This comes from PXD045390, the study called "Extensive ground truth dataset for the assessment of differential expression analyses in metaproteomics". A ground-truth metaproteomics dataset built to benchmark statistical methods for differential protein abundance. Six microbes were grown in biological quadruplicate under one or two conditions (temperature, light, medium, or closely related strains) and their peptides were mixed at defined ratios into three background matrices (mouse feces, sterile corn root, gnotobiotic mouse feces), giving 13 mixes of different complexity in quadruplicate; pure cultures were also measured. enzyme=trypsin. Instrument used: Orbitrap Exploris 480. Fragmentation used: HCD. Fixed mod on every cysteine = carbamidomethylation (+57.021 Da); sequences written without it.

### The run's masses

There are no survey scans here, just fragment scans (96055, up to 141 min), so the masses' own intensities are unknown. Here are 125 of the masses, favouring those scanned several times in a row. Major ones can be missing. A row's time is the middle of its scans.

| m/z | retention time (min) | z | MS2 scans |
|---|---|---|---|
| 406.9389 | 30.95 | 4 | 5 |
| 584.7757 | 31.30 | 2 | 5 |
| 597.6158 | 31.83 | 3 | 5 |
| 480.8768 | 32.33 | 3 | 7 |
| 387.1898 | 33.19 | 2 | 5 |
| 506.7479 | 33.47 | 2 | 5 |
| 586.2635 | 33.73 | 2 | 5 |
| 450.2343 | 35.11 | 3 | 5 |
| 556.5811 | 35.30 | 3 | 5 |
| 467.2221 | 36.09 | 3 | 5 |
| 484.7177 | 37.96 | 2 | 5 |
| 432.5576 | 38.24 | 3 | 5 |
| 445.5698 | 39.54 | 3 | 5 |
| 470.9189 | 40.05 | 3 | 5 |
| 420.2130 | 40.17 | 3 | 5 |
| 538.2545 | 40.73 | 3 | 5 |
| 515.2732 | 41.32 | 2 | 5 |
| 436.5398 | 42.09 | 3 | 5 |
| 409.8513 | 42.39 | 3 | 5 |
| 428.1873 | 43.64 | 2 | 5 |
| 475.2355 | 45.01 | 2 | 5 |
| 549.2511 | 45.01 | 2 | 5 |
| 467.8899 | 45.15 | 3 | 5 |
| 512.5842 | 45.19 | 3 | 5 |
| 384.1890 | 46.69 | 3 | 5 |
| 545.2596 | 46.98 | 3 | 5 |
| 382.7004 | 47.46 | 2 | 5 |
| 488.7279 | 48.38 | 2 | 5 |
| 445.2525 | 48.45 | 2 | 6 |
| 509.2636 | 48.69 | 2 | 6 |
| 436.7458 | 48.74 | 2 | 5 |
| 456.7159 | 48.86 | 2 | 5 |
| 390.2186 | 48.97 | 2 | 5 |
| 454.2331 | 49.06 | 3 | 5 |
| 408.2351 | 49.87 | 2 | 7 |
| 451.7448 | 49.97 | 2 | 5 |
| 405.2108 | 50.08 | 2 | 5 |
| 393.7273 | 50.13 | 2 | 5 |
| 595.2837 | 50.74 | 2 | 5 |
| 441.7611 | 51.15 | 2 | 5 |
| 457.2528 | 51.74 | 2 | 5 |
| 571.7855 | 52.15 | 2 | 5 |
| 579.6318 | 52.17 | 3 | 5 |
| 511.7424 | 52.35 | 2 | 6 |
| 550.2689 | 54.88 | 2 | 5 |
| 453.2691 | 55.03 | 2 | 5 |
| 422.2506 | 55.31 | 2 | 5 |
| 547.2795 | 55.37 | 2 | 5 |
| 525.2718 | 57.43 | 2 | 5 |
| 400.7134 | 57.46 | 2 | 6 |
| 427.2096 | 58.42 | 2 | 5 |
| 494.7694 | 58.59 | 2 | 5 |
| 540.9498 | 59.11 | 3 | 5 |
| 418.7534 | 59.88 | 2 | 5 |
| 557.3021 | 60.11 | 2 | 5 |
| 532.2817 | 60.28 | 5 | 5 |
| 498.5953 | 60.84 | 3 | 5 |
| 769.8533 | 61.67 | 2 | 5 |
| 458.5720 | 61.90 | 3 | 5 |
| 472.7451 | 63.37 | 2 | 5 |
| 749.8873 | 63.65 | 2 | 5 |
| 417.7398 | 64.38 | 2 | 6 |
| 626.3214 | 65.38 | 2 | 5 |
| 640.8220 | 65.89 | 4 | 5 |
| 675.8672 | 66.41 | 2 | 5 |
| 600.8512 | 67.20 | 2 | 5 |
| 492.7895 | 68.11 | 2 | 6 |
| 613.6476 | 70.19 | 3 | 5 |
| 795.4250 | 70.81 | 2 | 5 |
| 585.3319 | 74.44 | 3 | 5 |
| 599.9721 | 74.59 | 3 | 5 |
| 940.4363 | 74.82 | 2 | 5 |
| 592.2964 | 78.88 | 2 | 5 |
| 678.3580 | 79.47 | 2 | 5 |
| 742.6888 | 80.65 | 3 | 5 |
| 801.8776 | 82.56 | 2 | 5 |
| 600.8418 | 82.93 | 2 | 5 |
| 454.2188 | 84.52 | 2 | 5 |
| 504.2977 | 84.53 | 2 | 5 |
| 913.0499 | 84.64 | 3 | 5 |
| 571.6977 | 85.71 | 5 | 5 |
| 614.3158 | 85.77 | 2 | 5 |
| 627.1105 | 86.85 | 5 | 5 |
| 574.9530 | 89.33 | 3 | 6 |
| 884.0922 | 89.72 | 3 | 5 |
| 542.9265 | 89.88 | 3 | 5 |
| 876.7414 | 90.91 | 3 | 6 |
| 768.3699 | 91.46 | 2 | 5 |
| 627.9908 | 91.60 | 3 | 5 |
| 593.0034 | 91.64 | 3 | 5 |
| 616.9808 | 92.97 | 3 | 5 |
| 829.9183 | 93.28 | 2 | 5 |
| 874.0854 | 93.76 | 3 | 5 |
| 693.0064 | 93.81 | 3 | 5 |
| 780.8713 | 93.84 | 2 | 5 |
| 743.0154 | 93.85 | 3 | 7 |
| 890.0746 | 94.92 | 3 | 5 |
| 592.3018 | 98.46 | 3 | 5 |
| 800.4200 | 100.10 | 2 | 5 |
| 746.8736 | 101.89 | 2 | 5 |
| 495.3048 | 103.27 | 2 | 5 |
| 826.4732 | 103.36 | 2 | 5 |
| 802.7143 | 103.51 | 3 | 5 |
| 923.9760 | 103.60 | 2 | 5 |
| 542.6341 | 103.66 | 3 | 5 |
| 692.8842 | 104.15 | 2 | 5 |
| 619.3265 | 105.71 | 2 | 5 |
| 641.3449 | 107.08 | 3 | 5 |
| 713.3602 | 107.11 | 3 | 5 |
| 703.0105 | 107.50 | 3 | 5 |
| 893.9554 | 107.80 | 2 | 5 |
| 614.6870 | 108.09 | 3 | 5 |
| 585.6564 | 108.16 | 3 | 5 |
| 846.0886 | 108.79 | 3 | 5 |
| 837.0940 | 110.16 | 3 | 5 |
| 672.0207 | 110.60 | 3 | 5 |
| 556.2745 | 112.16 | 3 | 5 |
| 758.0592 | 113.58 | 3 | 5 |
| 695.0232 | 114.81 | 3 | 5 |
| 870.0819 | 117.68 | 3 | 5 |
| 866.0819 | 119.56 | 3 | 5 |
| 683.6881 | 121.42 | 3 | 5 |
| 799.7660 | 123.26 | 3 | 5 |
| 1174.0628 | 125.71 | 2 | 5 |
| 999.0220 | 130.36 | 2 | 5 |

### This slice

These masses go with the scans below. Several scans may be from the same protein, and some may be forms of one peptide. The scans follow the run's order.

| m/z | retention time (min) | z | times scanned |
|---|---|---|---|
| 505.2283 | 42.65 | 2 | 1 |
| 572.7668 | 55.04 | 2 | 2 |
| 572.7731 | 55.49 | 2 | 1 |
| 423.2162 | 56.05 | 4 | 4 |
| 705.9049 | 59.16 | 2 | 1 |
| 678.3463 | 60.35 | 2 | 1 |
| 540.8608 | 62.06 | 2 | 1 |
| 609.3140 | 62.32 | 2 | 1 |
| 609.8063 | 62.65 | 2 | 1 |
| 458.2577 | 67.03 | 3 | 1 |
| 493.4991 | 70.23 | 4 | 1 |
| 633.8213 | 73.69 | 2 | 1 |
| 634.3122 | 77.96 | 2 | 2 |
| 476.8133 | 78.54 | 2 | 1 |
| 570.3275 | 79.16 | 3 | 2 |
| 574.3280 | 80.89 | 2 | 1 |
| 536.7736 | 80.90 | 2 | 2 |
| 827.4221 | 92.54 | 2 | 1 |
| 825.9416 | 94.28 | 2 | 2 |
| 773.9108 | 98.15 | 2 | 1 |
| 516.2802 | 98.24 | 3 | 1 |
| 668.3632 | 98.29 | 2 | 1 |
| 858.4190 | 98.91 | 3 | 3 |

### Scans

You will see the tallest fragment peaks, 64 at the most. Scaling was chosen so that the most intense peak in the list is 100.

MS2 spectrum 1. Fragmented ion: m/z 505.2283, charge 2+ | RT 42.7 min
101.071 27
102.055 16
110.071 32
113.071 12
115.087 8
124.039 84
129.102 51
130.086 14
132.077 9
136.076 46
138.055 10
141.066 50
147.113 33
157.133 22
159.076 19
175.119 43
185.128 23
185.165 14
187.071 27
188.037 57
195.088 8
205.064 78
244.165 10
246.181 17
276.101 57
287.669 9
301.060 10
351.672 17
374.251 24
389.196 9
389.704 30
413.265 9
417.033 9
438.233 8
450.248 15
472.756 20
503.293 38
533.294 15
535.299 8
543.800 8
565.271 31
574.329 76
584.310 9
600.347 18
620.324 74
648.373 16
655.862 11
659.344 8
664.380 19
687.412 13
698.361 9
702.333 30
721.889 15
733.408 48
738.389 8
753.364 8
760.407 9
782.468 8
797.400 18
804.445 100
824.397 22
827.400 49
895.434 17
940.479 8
Assignments:
imm. Y: 136.076
y1: 175.119
imm. H: 110.071
y4: 565.271
y5: 702.333
imm. Q: 101.071
y5++: 351.672
y3: 450.248
Match: SGYHDFQR
Confidence: 65%
Alternatives: none found
Source protein: Conserved hypothetical exported protein (RL2700, Q1MFT4, Rhizobium johnstonii), if the peptide is right

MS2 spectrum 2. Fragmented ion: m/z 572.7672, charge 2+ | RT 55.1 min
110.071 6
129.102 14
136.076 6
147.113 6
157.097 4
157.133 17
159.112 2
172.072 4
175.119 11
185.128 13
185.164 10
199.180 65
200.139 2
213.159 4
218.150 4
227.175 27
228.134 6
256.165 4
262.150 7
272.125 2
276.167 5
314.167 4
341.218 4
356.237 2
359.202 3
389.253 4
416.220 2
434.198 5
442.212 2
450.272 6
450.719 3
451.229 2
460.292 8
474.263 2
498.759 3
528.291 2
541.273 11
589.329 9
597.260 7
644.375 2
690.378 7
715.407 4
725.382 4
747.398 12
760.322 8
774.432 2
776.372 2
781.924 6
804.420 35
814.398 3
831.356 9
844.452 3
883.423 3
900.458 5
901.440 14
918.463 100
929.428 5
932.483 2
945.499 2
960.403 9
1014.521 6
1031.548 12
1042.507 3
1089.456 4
Assignments:
a2: 157.133
b2: 185.128
y1: 175.119
y8: 960.403
y7: 831.356
y6: 760.322
y5: 597.260
y2: 262.150
imm. Y: 136.076
y4: 434.198
b3: 314.167
Match: ALEAYYGDSR
Confidence: 99%
Alternatives: none found
Source protein: Conserved hypothetical exported protein (RL2700, Q1MFT4, Rhizobium johnstonii)
Probably co-isolated: ILNGGTEAITR (2+, m/z 572.82): b2 227.175, y2 276.167, b3 341.218, y5 589.329, y6 690.378, y7 747.398, y8 804.420, y9 918.463, y10 1031.548

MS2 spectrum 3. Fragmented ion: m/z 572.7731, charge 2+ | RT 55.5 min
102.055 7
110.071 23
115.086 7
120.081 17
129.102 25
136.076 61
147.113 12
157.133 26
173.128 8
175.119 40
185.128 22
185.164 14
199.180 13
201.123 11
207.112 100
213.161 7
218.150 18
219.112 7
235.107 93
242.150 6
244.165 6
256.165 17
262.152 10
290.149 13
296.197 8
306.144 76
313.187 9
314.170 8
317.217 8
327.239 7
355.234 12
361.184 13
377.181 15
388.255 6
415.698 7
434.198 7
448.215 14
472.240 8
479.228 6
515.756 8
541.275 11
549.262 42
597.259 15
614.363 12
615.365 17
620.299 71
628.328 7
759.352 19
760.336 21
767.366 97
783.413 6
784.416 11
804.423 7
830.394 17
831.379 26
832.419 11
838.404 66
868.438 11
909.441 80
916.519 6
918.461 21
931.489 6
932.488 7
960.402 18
The same precursor as scan 2 and at about the same time. Shared peaks include scan 2's b2, b3, y1, y2, y4, y5, y6 and y8.
Assignments:
imm. Y: 136.076
y1: 175.119
a2: 157.133
y7: 831.379
b2: 185.128
y6: 760.336
y8: 960.402
y3: 377.181
y5: 597.259
y2: 262.152
b3: 314.170
y4: 434.198
imm. E: 102.055
Match: ALEAYYGDSR
Confidence: 90%
Alternatives: none found
Source protein: Conserved hypothetical exported protein (RL2700, Q1MFT4, Rhizobium johnstonii)
Probably co-isolated: AYAAFATSADR (2+, m/z 572.27): b2 235.107, b3 306.144, y3 361.184, y4 448.215, y5 549.262, y6 620.299, y7 767.366, y8 838.404, y9 909.441

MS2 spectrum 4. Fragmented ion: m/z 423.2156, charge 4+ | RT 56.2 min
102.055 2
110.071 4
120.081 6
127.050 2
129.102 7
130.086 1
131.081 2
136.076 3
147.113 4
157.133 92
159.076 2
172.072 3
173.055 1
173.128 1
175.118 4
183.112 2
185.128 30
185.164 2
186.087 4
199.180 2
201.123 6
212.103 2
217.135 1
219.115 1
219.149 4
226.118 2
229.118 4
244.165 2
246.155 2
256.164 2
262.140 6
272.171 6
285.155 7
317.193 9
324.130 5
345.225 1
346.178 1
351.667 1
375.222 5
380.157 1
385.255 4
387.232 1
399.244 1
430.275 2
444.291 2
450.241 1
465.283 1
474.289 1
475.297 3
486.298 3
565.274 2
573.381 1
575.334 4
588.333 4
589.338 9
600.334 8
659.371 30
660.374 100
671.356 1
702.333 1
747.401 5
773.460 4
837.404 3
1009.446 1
Assignments:
imm. F: 120.081
a2: 201.123
b2: 229.118
y1: 175.118
imm. H: 110.071
imm. Y: 136.076
y4: 565.274
y3: 450.241
y8: 1009.446
y5++: 351.667
y5: 702.333
Match: IDPNKISGYHDFQR
Confidence: 90%
Alternatives: none found
Source protein: Conserved hypothetical exported protein (RL2700, Q1MFT4, Rhizobium johnstonii)
Probably co-isolated: GNVMVIGR (2+, m/z 423.24): b2 172.072, y3 345.225, y4 444.291, y5 575.334, b7 671.356

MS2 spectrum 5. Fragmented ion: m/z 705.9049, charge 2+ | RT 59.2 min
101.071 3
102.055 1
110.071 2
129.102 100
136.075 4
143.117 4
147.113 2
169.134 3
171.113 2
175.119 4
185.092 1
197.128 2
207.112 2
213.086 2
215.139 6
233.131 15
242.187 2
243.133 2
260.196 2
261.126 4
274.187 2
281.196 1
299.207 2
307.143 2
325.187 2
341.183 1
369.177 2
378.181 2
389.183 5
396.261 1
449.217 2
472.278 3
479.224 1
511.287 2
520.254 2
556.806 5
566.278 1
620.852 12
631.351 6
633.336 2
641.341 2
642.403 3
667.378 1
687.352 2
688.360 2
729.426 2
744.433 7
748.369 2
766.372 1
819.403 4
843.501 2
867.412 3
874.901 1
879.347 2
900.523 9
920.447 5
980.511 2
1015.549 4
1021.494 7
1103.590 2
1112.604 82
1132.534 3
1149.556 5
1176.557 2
Assignments:
y11: 1112.604
y12++: 620.852
y9: 900.523
y7: 744.433
y6: 631.351
y11++: 556.806
y1: 175.119
y10: 1015.549
a2: 143.117
imm. Q: 101.071
b3: 299.207
b5: 511.287
y8: 843.501
b7-H2O++: 325.187
int PDGV: 369.177
b2: 171.113
y2: 274.187
b3-H2O: 281.196
int KPD: 341.183
b7: 667.378
b4: 396.261
Match: GLKPDGVIGQATVR
Confidence: 99%
Alternatives: none found
Source protein: Conserved hypothetical exported protein (RL2700, Q1MFT4, Rhizobium johnstonii)

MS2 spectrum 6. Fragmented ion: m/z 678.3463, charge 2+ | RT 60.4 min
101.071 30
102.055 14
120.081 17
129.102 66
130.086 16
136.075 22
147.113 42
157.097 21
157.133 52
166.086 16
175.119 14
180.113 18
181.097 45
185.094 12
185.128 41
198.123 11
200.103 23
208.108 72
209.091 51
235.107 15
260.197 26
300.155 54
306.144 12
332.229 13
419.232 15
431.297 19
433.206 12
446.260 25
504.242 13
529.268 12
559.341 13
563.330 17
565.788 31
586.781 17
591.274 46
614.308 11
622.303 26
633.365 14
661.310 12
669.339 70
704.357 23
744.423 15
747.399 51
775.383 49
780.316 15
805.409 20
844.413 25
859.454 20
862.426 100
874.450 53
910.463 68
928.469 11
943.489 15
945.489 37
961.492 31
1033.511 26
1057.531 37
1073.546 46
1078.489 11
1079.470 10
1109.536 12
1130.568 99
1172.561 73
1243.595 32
Assignments:
y11: 1130.568
b2-H2O: 208.108
prec-H2O++: 669.339
y1-H2O: 129.102
int LGE: 300.155
b2-NH3: 209.091
y1: 147.113
y11++: 565.788
a1: 101.071
y10: 1033.511
y2: 260.197
y4: 446.260
y8: 859.454
y1-NH3: 130.086
y7: 744.423
b8-NH3: 780.316
imm. E: 102.055
y5: 559.341
b3-NH3: 306.144
b11-H2O: 1078.489
y9-H2O: 928.469
y12++: 614.308
a2: 198.123
b11-NH3: 1079.470
Match: QPPSSDNALGELK
Confidence: 99%
Alternatives: none found
Source protein: Conserved hypothetical exported protein (RL2700, Q1MFT4, Rhizobium johnstonii)
Probably co-isolated: KISTSEEVAQVGTISANGDK (3+, m/z 678.68): y4 433.206, y5 504.242, y6 591.274, y7 704.357, b7 775.383, y8 805.409, y9 862.426, b8 874.450, b9 945.489, y10 961.492, b10 1073.546

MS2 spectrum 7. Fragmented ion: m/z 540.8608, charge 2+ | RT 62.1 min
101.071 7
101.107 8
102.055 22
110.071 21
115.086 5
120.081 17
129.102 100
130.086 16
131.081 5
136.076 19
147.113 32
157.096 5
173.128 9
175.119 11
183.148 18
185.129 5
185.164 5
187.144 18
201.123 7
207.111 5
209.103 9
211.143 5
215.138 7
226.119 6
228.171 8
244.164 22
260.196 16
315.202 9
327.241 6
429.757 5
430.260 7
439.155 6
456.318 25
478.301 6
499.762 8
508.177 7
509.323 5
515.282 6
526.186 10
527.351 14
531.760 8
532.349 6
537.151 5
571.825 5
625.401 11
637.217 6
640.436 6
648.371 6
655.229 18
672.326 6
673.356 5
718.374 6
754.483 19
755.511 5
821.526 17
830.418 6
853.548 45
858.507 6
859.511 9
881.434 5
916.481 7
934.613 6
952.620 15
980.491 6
Assignments:
y1-H2O: 129.102
y8: 853.548
y1: 147.113
y4: 456.318
y7: 754.483
b8: 821.526
y1-NH3: 130.086
y2: 260.196
y9: 952.620
y5: 527.351
b6: 625.401
b2: 228.171
a1: 101.107
b9: 934.613
y6: 640.436
prec-NH3++: 532.349
b3: 327.241
b2-NH3: 211.143
Match: KVVNLAPVLK
Confidence: 99%
Alternatives: none found
Source protein: Conserved hypothetical exported protein (RL2700, Q1MFT4, Rhizobium johnstonii)

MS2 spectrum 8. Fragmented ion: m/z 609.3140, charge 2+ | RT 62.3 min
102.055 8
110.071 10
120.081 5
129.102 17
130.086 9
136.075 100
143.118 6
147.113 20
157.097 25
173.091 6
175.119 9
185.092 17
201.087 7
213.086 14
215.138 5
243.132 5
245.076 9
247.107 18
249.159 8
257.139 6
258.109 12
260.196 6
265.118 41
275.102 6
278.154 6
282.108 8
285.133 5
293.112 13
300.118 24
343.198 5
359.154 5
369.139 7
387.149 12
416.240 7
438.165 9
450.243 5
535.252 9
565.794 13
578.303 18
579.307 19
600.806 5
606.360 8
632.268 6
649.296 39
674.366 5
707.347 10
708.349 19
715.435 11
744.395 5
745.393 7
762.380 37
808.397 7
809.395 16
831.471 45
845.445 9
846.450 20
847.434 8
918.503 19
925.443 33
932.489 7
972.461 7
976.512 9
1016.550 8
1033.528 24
Assignments:
y7: 831.471
a2: 157.097
y9: 1033.528
b3: 300.118
y1: 147.113
y8: 918.503
b2: 185.092
y1-H2O: 129.102
y10++: 565.794
b4: 387.149
y1-NH3: 130.086
y5: 606.360
b3-H2O: 282.108
y7++: 416.240
b4-H2O: 369.139
y2: 260.196
imm. F: 120.081
a4: 359.154
Match: SPDSPQFQALK
Confidence: 99%
Alternatives: none found
Source protein: Conserved hypothetical exported protein (RL2700, Q1MFT4, Rhizobium johnstonii)
Probably co-isolated: EDYTEGAFAGR (2+, m/z 608.27): y1 175.119, b2 245.076, y4 450.243, y6 578.303, y7 707.347, y8 808.397

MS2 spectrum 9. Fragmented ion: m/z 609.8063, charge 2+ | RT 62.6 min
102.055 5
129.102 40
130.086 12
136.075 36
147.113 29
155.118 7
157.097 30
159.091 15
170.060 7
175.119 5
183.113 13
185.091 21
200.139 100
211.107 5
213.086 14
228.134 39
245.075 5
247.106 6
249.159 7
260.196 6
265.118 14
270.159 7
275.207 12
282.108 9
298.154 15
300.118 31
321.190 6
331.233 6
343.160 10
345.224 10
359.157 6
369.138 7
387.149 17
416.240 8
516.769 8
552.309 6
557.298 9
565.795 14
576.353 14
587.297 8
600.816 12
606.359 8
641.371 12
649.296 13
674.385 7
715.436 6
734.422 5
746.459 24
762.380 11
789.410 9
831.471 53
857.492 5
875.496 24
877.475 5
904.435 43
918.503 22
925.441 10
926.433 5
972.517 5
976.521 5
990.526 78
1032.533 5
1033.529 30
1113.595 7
Assignments:
y7: 831.471
y1-H2O: 129.102
b3: 300.118
y9: 1033.529
a2: 157.097
y1: 147.113
y8: 918.503
b2: 185.091
b4: 387.149
y10++: 565.795
y1-NH3: 130.086
b3-H2O: 282.108
y5: 606.359
y7++: 416.240
b4-H2O: 369.138
y3: 331.233
a4: 359.157
y2: 260.196
y6: 734.422
Match: SPDSPQFQALK picked at isotope +1
Confidence: 90%
Alternatives: none found
Source protein: Conserved hypothetical exported protein (RL2700, Q1MFT4, Rhizobium johnstonii)

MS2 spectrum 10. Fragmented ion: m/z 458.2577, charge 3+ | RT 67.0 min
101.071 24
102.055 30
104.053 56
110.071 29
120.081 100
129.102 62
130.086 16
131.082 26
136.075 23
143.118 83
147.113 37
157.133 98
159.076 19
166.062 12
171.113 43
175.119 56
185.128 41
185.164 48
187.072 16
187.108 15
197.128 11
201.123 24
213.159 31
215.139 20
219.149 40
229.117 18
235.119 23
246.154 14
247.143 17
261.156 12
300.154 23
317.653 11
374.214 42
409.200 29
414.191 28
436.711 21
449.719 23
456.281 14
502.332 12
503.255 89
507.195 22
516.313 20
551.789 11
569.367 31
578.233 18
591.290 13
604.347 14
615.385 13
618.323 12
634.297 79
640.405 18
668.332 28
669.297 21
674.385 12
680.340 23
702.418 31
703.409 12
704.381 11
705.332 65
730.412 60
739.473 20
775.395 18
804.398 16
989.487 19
Assignments:
y4: 503.255
y5: 634.297
y6: 705.332
y1: 175.119
imm. M: 104.053
y3: 374.214
b5: 569.367
imm. E: 102.055
imm. Q: 101.071
a2: 201.123
b7: 739.473
b2: 229.117
y7: 804.398
int DKLV: 456.281
y2: 246.154
y5++: 317.653
Match: IDKLVVAMEQAR
Confidence: 99%
Alternatives: none found
Source protein: Conserved hypothetical exported protein (RL2700, Q1MFT4, Rhizobium johnstonii)

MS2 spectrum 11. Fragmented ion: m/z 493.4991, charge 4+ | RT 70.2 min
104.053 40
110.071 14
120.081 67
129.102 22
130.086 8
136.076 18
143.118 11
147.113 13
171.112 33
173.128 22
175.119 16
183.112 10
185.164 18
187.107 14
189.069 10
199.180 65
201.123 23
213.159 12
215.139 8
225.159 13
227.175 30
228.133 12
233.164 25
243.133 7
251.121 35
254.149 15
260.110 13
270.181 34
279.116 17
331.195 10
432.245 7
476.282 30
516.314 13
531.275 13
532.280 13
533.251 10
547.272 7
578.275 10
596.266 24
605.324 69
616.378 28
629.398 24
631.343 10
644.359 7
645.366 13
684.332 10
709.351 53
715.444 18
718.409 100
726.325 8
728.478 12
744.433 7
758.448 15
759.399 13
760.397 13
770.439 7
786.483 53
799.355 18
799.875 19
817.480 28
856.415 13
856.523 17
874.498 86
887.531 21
Assignments:
imm. F: 120.081
a2: 199.180
imm. M: 104.053
b2: 227.175
y1-H2O: 129.102
imm. Y: 136.076
imm. H: 110.071
y1: 147.113
y3: 331.195
y6: 684.332
y14+++: 533.251
y1-NH3: 130.086
y5: 547.272
y4: 432.245
Match: ILFPNSHAIYMHDTPSK
Confidence: 90%
Alternatives: none found
Source protein: Conserved hypothetical exported protein (RL2700, Q1MFT4, Rhizobium johnstonii)

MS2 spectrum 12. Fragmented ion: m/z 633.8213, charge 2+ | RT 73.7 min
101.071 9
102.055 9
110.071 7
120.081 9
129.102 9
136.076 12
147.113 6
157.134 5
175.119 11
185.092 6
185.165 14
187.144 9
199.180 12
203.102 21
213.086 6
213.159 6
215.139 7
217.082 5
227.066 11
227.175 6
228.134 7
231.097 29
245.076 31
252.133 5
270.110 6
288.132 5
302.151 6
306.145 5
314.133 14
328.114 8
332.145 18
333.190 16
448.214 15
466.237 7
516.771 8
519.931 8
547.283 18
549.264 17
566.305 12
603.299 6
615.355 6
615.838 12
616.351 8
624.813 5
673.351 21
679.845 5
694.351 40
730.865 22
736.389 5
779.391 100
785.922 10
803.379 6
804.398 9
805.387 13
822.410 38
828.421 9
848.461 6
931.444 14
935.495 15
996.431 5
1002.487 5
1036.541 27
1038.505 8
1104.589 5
Assignments:
y6: 694.351
y7: 822.410
b2: 231.097
y9: 1036.541
a2: 203.102
b3: 332.145
y5: 547.283
y3: 333.190
y4: 448.214
y8: 935.495
b3-H2O: 314.133
y7-NH3: 805.387
y1: 175.119
imm. Q: 101.071
imm. E: 102.055
y7-H2O: 804.398
imm. F: 120.081
b2-H2O: 213.086
prec-H2O++: 624.813
Match: TETLQFVDTGR
Confidence: 99%
Alternatives: none found
Source protein: Conserved hypothetical exported protein (RL2700, Q1MFT4, Rhizobium johnstonii)

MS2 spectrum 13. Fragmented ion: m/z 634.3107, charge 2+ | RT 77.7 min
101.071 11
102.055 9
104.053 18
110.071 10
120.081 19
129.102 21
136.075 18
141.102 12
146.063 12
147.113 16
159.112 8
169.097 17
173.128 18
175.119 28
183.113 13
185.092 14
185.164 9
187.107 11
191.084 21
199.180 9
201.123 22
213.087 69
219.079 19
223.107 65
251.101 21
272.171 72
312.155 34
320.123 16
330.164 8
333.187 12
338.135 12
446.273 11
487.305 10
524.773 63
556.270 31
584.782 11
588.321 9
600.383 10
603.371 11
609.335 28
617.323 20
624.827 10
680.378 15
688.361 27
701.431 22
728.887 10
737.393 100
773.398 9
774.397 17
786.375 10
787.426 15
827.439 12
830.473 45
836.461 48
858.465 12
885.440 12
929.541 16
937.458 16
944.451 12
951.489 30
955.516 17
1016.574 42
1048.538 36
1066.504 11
Assignments:
y7: 737.393
y10++: 524.773
y8: 836.461
y10: 1048.538
int PDV: 312.155
y9: 951.489
y1: 175.119
y5: 609.335
a2: 191.084
b2: 219.079
imm. M: 104.053
imm. Y: 136.075
y6: 680.378
y3: 333.187
y4: 446.273
Match: MSPDVGAYIASR picked at isotope +1
Confidence: 99%
Alternatives: none found
Source protein: Conserved hypothetical exported protein (RL2700, Q1MFT4, Rhizobium johnstonii)

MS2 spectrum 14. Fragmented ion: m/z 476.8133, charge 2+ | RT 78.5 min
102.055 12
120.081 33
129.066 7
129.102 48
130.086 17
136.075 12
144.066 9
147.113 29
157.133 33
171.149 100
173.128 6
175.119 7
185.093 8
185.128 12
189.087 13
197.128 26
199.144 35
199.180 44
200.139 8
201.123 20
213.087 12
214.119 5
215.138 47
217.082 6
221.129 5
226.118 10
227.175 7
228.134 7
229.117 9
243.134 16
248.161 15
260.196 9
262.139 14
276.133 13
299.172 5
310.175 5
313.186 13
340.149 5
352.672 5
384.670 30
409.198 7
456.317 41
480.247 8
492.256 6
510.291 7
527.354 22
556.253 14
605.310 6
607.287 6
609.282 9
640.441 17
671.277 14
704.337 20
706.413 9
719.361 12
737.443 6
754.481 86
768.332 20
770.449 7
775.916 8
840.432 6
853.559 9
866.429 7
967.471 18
Relative to scan 7, this peptide measures about 128.10 Da lighter. Recurring here: scan 7's y1, y2, y4, y5, y6 and y7. Shifted by that mass: that scan's b3 to 199.144 (b2 here).
Assignments:
a2: 171.149
y7: 754.481
y1-H2O: 129.102
y4: 456.317
b2: 199.144
y1: 147.113
y5: 527.354
y1-NH3: 130.086
y6: 640.441
b3: 313.186
y2: 260.196
int NLA: 299.172
Match: VVNLAPVLK
Confidence: 99%
Alternatives: none found
Source protein: Conserved hypothetical exported protein (RL2700, Q1MFT4, Rhizobium johnstonii)

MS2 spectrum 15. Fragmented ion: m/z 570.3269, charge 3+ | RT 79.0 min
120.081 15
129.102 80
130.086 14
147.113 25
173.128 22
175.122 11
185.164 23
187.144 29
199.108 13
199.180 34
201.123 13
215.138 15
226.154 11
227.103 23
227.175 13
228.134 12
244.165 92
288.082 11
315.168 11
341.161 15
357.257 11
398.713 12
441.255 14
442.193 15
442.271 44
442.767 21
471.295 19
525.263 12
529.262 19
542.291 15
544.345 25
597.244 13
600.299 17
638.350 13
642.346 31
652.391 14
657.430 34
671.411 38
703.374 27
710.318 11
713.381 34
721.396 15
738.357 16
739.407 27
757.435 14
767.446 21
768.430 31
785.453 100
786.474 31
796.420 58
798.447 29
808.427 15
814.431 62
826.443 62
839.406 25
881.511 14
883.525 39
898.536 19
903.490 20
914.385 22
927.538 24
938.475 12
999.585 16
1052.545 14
Assignments:
y1-H2O: 129.102
b8: 826.443
y8++: 442.271
y8: 883.525
y6: 657.430
a2: 199.180
y7: 786.474
y15++: 798.447
b7: 739.407
y1: 147.113
y5: 544.345
b7-H2O: 721.396
b8-H2O: 808.427
y1-NH3: 130.086
b10: 1052.545
int PEIANI: 638.350
b2: 227.175
Match: LLRPGDSSPEIANIVK
Confidence: 99%
Alternatives: none found
Source protein: Conserved hypothetical exported protein (RL2700, Q1MFT4, Rhizobium johnstonii)
Probably co-isolated: LKDGDIATLNTVNIPK (3+, m/z 571.33): y2 244.165, y4 471.295, b5 529.262, b6 642.346, y6 671.411, b7 713.381, y7 785.453, b8 814.431, y8 898.536, y9 999.585

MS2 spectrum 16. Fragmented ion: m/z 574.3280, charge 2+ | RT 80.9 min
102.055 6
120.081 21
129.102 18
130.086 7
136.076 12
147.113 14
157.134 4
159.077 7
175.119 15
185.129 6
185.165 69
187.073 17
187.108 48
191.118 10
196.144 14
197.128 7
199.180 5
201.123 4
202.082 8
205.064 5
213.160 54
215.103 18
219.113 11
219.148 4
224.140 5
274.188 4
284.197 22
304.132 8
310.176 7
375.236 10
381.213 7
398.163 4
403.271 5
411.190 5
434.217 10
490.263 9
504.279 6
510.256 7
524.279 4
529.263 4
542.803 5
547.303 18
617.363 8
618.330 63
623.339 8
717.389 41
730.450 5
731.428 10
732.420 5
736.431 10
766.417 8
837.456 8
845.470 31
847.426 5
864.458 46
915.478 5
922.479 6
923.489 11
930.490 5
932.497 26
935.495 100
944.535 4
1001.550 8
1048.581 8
Assignments:
y8: 935.495
a2: 185.165
b2: 213.160
y7: 864.458
y6: 717.389
b3: 284.197
imm. F: 120.081
y1: 175.119
int AF: 219.113
int AF-CO: 191.118
y3: 375.236
y4: 490.263
y9: 1048.581
int LA: 185.129
y7-NH3: 847.426
int TV: 201.123
int LA-CO: 157.134
y2: 274.188
Match: VLAFVQDTVR
Confidence: 99%
Alternatives: none found
Source protein: Conserved hypothetical exported protein (RL2700, Q1MFT4, Rhizobium johnstonii)
Probably co-isolated: M[+15.9949]GVDLIETVR (2+, m/z 574.80): b2 205.064, b3 304.132, y4 504.279, y5 617.363, y6 730.450, y7 845.470

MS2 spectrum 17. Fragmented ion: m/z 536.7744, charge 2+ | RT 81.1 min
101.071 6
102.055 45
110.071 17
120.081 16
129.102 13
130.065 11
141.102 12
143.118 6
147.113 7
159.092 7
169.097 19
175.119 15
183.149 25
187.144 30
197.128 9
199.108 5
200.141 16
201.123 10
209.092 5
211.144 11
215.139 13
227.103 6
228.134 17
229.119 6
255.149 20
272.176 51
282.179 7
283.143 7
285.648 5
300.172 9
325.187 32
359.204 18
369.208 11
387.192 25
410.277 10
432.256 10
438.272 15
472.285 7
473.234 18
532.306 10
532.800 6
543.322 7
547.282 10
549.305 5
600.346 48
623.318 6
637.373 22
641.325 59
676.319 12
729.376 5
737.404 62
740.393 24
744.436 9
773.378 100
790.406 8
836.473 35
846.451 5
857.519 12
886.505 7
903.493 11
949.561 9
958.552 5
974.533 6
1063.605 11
Assignments:
y7: 773.378
a2: 272.176
imm. E: 102.055
y7++: 387.192
y1: 175.119
y6: 676.319
y5: 547.282
y4: 432.256
b2: 300.172
imm. W: 159.092
Match: WLPEDLGSR
Confidence: 99%
Alternatives: none found
Source protein: Conserved hypothetical exported protein (RL2700, Q1MFT4, Rhizobium johnstonii)
Probably co-isolated: TGKDAPAVEPLNIVHGALPSR (4+, m/z 536.30): y3 359.204, y4 472.285, b5 473.234, y5 543.322, y6 600.346, b7 641.325, y7 737.404, b8 740.393, y8 836.473, y9 949.561, y10 1063.605

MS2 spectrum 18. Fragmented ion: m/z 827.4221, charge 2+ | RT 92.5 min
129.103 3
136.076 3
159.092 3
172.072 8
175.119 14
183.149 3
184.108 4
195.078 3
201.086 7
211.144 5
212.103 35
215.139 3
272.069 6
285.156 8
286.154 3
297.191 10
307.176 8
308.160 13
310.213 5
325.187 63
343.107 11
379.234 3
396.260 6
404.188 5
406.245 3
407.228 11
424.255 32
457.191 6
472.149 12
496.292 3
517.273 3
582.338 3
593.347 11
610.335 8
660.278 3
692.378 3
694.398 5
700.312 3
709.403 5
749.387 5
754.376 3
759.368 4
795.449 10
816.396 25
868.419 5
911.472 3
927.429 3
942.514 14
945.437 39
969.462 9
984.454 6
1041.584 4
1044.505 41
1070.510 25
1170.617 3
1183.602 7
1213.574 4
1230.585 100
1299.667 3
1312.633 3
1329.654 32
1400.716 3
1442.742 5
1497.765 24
Assignments:
y10: 1230.585
b3: 325.187
y9: 1044.505
y8: 945.437
b2: 212.103
y11: 1329.654
b4: 424.255
y7: 816.396
y1: 175.119
b3-NH3: 308.160
b4-NH3: 407.228
a3: 297.191
b5: 610.335
b3-H2O: 307.176
a4: 396.260
y3: 404.188
int PL: 211.144
b6: 709.403
y12: 1442.742
int PLV: 310.213
a2: 184.108
y6: 759.368
b2-NH3: 195.078
int VW: 286.154
a5: 582.338
int PLVW: 496.292
y4: 517.273
y11-NH3: 1312.633
imm. W: 159.092
b4-H2O: 406.245
b6-NH3: 692.378
y8-H2O: 927.429
int PL-CO: 183.149
Match: NPLVWVEGNQINDR
Confidence: 99%
Alternatives: none found
Source protein: Conserved hypothetical exported protein (RL2700, Q1MFT4, Rhizobium johnstonii)
Probably co-isolated: NGITCNPNIPTEEVFTTPHALR (3+, m/z 827.74): b2 172.072, b3 285.156, y5 593.347, b6 660.278, y6 694.398, y7 795.449, y8 942.514, b9 984.454, y9 1041.584, y11 1299.667, y12 1400.716, y13 1497.765

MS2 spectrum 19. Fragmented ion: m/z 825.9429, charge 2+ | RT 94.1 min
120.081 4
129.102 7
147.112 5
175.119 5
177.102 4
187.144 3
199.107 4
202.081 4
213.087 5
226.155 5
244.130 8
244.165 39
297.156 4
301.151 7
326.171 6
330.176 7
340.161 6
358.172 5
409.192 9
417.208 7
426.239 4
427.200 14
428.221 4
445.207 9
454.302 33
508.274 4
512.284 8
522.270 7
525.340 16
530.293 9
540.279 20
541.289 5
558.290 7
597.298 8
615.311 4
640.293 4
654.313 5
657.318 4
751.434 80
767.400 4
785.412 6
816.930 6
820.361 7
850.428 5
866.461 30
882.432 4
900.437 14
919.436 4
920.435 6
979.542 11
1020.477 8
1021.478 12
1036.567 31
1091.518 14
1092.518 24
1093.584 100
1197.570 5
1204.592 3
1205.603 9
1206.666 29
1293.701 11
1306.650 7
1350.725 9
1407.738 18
Assignments:
y11: 1093.584
y7: 751.434
y2: 244.165
y4: 454.302
y10: 1036.567
y8: 866.461
y12: 1206.666
b7-H2O: 540.279
y5: 525.340
b11: 900.437
b6-H2O: 427.200
y13: 1293.701
y9: 979.542
a7: 530.293
y14: 1350.725
b6: 445.207
b3: 244.130
b8-H2O: 597.298
b7: 558.290
a6: 417.208
y1-H2O: 129.102
b4: 301.151
a5: 330.176
b10: 785.412
int LDP: 326.171
b5-H2O: 340.161
prec-H2O++: 816.930
b5: 358.172
y2-H2O: 226.155
b14: 1197.570
y1: 147.112
b9-H2O: 654.313
int DP: 213.087
int GGS: 202.081
b10-H2O: 767.400
int PEAPL: 508.274
b11-H2O: 882.432
b8: 615.311
Match: SGVGGSLGGLDPEAPLPK
Confidence: 99%
Alternatives: none found
Source protein: Conserved hypothetical exported protein (RL2700, Q1MFT4, Rhizobium johnstonii)

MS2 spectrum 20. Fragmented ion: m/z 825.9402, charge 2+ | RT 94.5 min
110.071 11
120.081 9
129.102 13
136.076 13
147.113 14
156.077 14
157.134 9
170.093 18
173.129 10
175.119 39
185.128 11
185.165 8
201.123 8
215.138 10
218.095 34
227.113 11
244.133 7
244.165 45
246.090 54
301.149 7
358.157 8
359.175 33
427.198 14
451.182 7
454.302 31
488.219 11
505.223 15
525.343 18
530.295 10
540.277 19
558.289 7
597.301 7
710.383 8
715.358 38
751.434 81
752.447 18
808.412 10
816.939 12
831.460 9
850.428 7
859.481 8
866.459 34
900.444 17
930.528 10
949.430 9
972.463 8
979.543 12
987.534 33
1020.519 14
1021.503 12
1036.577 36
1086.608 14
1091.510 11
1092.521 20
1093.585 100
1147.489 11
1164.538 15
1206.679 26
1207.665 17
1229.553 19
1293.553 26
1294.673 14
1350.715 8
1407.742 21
The same precursor as scan 19 and at about the same time. The peaks in common include that scan's y5, y7, y8, y9, y10, y11, y12 and y14.
Assignments:
y11: 1093.585
y7: 751.434
y2: 244.165
y10: 1036.577
y8: 866.459
y4: 454.302
y12: 1206.679
y15: 1407.742
b7-H2O: 540.277
y5: 525.343
b11: 900.444
y1: 147.113
b6-H2O: 427.198
y1-H2O: 129.102
prec-H2O++: 816.939
y9: 979.543
a7: 530.295
int SL-CO: 173.129
y14: 1350.715
int SL: 201.123
b8-H2O: 597.301
b7: 558.289
b3: 244.133
b4: 301.149
Match: SGVGGSLGGLDPEAPLPK
Confidence: 99%
Alternatives: none found
Source protein: Conserved hypothetical exported protein (RL2700, Q1MFT4, Rhizobium johnstonii)
Probably co-isolated: NMIEQSSM[+15.9949]PIFMAH (2+, m/z 826.37): y1 156.077, y2 227.113, b2 246.090, b3 359.175, b4 488.219, y4 505.223, y6 715.358, y8 949.430, y11 1293.553

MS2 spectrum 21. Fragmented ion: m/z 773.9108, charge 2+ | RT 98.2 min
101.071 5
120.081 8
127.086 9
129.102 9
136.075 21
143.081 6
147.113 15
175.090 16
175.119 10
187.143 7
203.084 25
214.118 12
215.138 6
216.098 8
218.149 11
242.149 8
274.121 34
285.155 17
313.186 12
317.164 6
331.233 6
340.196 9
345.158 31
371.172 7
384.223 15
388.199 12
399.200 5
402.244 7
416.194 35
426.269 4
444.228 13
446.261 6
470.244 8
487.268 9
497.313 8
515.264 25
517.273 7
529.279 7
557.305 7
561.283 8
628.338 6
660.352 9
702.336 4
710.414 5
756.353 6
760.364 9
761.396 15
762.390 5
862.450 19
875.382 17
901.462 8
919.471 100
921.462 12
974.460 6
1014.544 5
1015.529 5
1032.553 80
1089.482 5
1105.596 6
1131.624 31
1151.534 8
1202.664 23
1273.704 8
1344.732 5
Assignments:
y9: 919.471
y10: 1032.553
b5: 416.194
b3: 274.121
b4: 345.158
y11: 1131.624
b6: 515.264
b2: 203.084
y12: 1202.664
y8: 862.450
a2: 175.090
y1: 147.113
y7: 761.396
int AAA: 214.118
int AAAV: 313.186
a5: 388.199
y2: 218.149
y6: 660.352
a6: 487.268
y1-H2O: 129.102
int AAV: 242.149
y13: 1273.704
y5: 561.283
y9-H2O: 901.462
y11-H2O++: 557.305
y4: 446.261
y3: 331.233
a4: 317.164
int AA: 143.081
y14: 1344.732
y10-H2O: 1014.544
y10-NH3: 1015.529
Match: AMAAAVLGTTVDDIAK
Confidence: 99%
Alternatives: none found
Source protein: Conserved hypothetical exported protein (RL2700, Q1MFT4, Rhizobium johnstonii)

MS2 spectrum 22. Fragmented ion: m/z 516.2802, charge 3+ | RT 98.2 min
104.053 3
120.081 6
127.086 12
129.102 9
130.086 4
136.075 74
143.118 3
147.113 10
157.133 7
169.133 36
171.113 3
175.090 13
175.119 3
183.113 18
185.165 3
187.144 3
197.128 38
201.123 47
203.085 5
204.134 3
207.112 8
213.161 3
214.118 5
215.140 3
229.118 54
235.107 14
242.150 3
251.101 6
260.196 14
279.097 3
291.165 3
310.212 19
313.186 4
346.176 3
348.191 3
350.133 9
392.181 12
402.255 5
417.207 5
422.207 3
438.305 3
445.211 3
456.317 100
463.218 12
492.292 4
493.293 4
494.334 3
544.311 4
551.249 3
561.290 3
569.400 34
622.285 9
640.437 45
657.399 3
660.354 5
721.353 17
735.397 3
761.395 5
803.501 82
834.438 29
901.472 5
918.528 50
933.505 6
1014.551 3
Same neutral mass as scan 21, at another charge and at about the same time. The peaks in common include that scan's b2, y1, y5, y6 and y7.
Assignments:
y2-NH3: 201.123
a2: 175.090
y1: 147.113
y1-H2O: 129.102
y9-H2O: 901.472
b2: 203.085
y6: 660.354
y7: 761.395
y1-NH3: 130.086
y10-H2O: 1014.551
y5: 561.290
imm. M: 104.053
Match: AMAAAVLGTTVDDIAK
Confidence: 90%
Alternatives: none found
Source protein: Conserved hypothetical exported protein (RL2700, Q1MFT4, Rhizobium johnstonii)
Probably co-isolated: LDYAIPVLK (2+, m/z 516.31): b2 229.118, y2 260.196, b3 392.181, y4 456.317, b4 463.218, y5 569.400, y6 640.437, y7 803.501, y8 918.528

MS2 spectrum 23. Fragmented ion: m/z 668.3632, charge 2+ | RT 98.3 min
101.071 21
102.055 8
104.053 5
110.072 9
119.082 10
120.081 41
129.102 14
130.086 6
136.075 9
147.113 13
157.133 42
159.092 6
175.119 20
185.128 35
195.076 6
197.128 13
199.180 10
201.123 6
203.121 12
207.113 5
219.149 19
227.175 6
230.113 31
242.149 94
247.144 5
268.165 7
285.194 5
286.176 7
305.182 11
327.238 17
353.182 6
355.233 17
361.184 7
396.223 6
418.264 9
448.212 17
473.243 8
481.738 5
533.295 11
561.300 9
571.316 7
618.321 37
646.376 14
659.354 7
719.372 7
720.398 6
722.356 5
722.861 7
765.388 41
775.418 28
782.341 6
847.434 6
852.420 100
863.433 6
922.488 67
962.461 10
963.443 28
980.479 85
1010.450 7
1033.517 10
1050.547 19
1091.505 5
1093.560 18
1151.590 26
Assignments:
y8: 922.488
a2: 157.133
imm. F: 120.081
b2: 185.128
y7: 775.418
y10: 1151.590
imm. Q: 101.071
y9: 1050.547
y1-H2O: 129.102
y6: 646.376
y1: 147.113
y5: 533.295
y3: 305.182
y9-NH3: 1033.517
b5: 561.300
y4: 418.264
imm. E: 102.055
prec-H2O++: 659.354
b3: 286.176
b3-H2O: 268.165
y2-NH3: 201.123
b4-H2O: 396.223
y1-NH3: 130.086
Match: ALTQFELDLSAK
Confidence: 99%
Alternatives: none found
Source protein: Conserved hypothetical exported protein (RL2700, Q1MFT4, Rhizobium johnstonii)

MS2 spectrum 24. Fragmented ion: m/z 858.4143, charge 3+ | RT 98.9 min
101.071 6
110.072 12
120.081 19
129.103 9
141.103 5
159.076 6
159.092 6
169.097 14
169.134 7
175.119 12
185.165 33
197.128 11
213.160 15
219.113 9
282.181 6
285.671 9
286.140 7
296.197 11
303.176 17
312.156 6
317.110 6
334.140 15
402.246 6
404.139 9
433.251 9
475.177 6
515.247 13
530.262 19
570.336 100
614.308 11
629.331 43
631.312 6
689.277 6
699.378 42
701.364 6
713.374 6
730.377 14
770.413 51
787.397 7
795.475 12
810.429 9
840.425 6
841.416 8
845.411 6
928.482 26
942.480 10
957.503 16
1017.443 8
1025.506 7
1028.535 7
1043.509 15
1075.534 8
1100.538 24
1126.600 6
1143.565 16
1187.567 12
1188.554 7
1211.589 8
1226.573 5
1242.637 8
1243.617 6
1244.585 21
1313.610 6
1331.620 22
Assignments:
y5: 570.336
y7: 770.413
b6: 629.331
y6: 699.378
y9: 928.482
y11: 1100.538
y14: 1331.620
y13: 1244.585
imm. F: 120.081
b5: 530.262
y2: 303.176
b10: 957.503
b12: 1143.565
b3: 334.140
y10: 1043.509
int PA: 169.097
b7: 730.377
y1: 175.119
y12: 1187.567
int PV: 197.128
int PVV: 296.197
b2: 219.113
y5++: 285.671
b13: 1242.637
int VAD: 286.140
y10-H2O: 1025.506
b11: 1028.535
b8: 787.397
int PV-CO: 169.134
int TG: 159.076
y3: 402.246
y14-H2O: 1313.610
b9-H2O: 840.425
imm. Q: 101.071
int GSGD: 317.110
int DPV: 312.156
int PA-CO: 141.103
y13-H2O: 1226.573
Match: FADPVVTGAVADVSGSGDASAEPAVQR
Confidence: 90%
Alternatives: none found
Source protein: Conserved hypothetical exported protein (RL2700, Q1MFT4, Rhizobium johnstonii)

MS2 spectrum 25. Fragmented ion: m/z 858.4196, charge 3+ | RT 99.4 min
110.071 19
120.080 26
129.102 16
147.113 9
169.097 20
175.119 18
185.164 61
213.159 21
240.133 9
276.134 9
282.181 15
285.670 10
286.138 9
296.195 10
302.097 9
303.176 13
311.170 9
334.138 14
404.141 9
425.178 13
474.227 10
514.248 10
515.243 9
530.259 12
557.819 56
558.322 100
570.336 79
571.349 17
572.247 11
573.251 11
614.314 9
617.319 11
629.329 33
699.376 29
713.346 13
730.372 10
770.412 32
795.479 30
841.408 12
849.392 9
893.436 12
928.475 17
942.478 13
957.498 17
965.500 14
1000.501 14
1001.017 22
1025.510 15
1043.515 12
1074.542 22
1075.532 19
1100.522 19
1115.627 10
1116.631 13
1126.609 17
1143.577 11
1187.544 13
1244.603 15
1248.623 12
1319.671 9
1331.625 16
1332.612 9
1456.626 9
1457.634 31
The same precursor as scan 24. The peaks in common include scan 24's y6, y7, y9, y10, y11, y12, y13 and y14.
Assignments:
y5: 570.336
b6: 629.329
y7: 770.412
y6: 699.376
imm. F: 120.080
y11: 1100.522
y1: 175.119
b10: 957.498
y9: 928.475
y14: 1331.625
y10-H2O: 1025.510
y13: 1244.603
b3: 334.138
y2: 303.176
y12: 1187.544
b5: 530.259
y10: 1043.515
b12: 1143.577
int PVV: 296.195
b7: 730.372
y5++: 285.670
y18-H2O++: 849.392
int VAD: 286.138
Match: FADPVVTGAVADVSGSGDASAEPAVQR
Confidence: 99%
Alternatives: none found
Source protein: Conserved hypothetical exported protein (RL2700, Q1MFT4, Rhizobium johnstonii)

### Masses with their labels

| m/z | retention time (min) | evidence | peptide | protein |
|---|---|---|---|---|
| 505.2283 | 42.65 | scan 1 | SGYHDFQR (uncertain) | Conserved hypothetical exported protein (Q1MFT4), if the peptide is right |
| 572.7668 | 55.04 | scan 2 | ALEAYYGDSR | Conserved hypothetical exported protein (Q1MFT4) |
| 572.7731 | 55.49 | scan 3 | ALEAYYGDSR | Conserved hypothetical exported protein (Q1MFT4) |
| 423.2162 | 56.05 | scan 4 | IDPNKISGYHDFQR | Conserved hypothetical exported protein (Q1MFT4) |
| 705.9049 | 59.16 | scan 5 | GLKPDGVIGQATVR | Conserved hypothetical exported protein (Q1MFT4) |
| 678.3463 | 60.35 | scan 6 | QPPSSDNALGELK | Conserved hypothetical exported protein (Q1MFT4) |
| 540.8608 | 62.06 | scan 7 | KVVNLAPVLK | Conserved hypothetical exported protein (Q1MFT4) |
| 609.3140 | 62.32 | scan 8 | SPDSPQFQALK | Conserved hypothetical exported protein (Q1MFT4) |
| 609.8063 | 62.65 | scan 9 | SPDSPQFQALK picked at isotope +1 | Conserved hypothetical exported protein (Q1MFT4) |
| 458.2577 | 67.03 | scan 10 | IDKLVVAMEQAR | Conserved hypothetical exported protein (Q1MFT4) |
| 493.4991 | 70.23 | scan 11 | ILFPNSHAIYMHDTPSK | Conserved hypothetical exported protein (Q1MFT4) |
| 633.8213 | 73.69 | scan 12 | TETLQFVDTGR | Conserved hypothetical exported protein (Q1MFT4) |
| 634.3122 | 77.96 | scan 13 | MSPDVGAYIASR picked at isotope +1 | Conserved hypothetical exported protein (Q1MFT4) |
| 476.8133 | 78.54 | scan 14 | VVNLAPVLK | Conserved hypothetical exported protein (Q1MFT4) |
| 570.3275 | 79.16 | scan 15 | LLRPGDSSPEIANIVK | Conserved hypothetical exported protein (Q1MFT4) |
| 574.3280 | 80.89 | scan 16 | VLAFVQDTVR | Conserved hypothetical exported protein (Q1MFT4) |
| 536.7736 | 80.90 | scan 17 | WLPEDLGSR | Conserved hypothetical exported protein (Q1MFT4) |
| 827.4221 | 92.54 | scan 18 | NPLVWVEGNQINDR | Conserved hypothetical exported protein (Q1MFT4) |
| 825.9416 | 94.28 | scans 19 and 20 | SGVGGSLGGLDPEAPLPK | Conserved hypothetical exported protein (Q1MFT4) |
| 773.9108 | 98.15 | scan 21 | AMAAAVLGTTVDDIAK | Conserved hypothetical exported protein (Q1MFT4) |
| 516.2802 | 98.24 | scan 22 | AMAAAVLGTTVDDIAK | Conserved hypothetical exported protein (Q1MFT4) |
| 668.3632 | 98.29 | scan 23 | ALTQFELDLSAK | Conserved hypothetical exported protein (Q1MFT4) |
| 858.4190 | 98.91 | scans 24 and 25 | FADPVVTGAVADVSGSGDASAEPAVQR | Conserved hypothetical exported protein (Q1MFT4) |

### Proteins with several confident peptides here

- Scans 2, 3, 4, 5, 6, 7, 8, 9, 10, 11, 12, 13, 14, 15, 16, 17, 18, 19, 20, 21, 22, 23, 24 and 25: 19 peptides of Conserved hypothetical exported protein (RL2700, Q1MFT4, Rhizobium johnstonii). These scans cover residues 60-77, 88-125, 142-165, 206-227, 230-253, 257-279, 303-318, 361-374, 386-406, 510-539 and 561-576 of its 637 residues. Scan 1 may belong here too.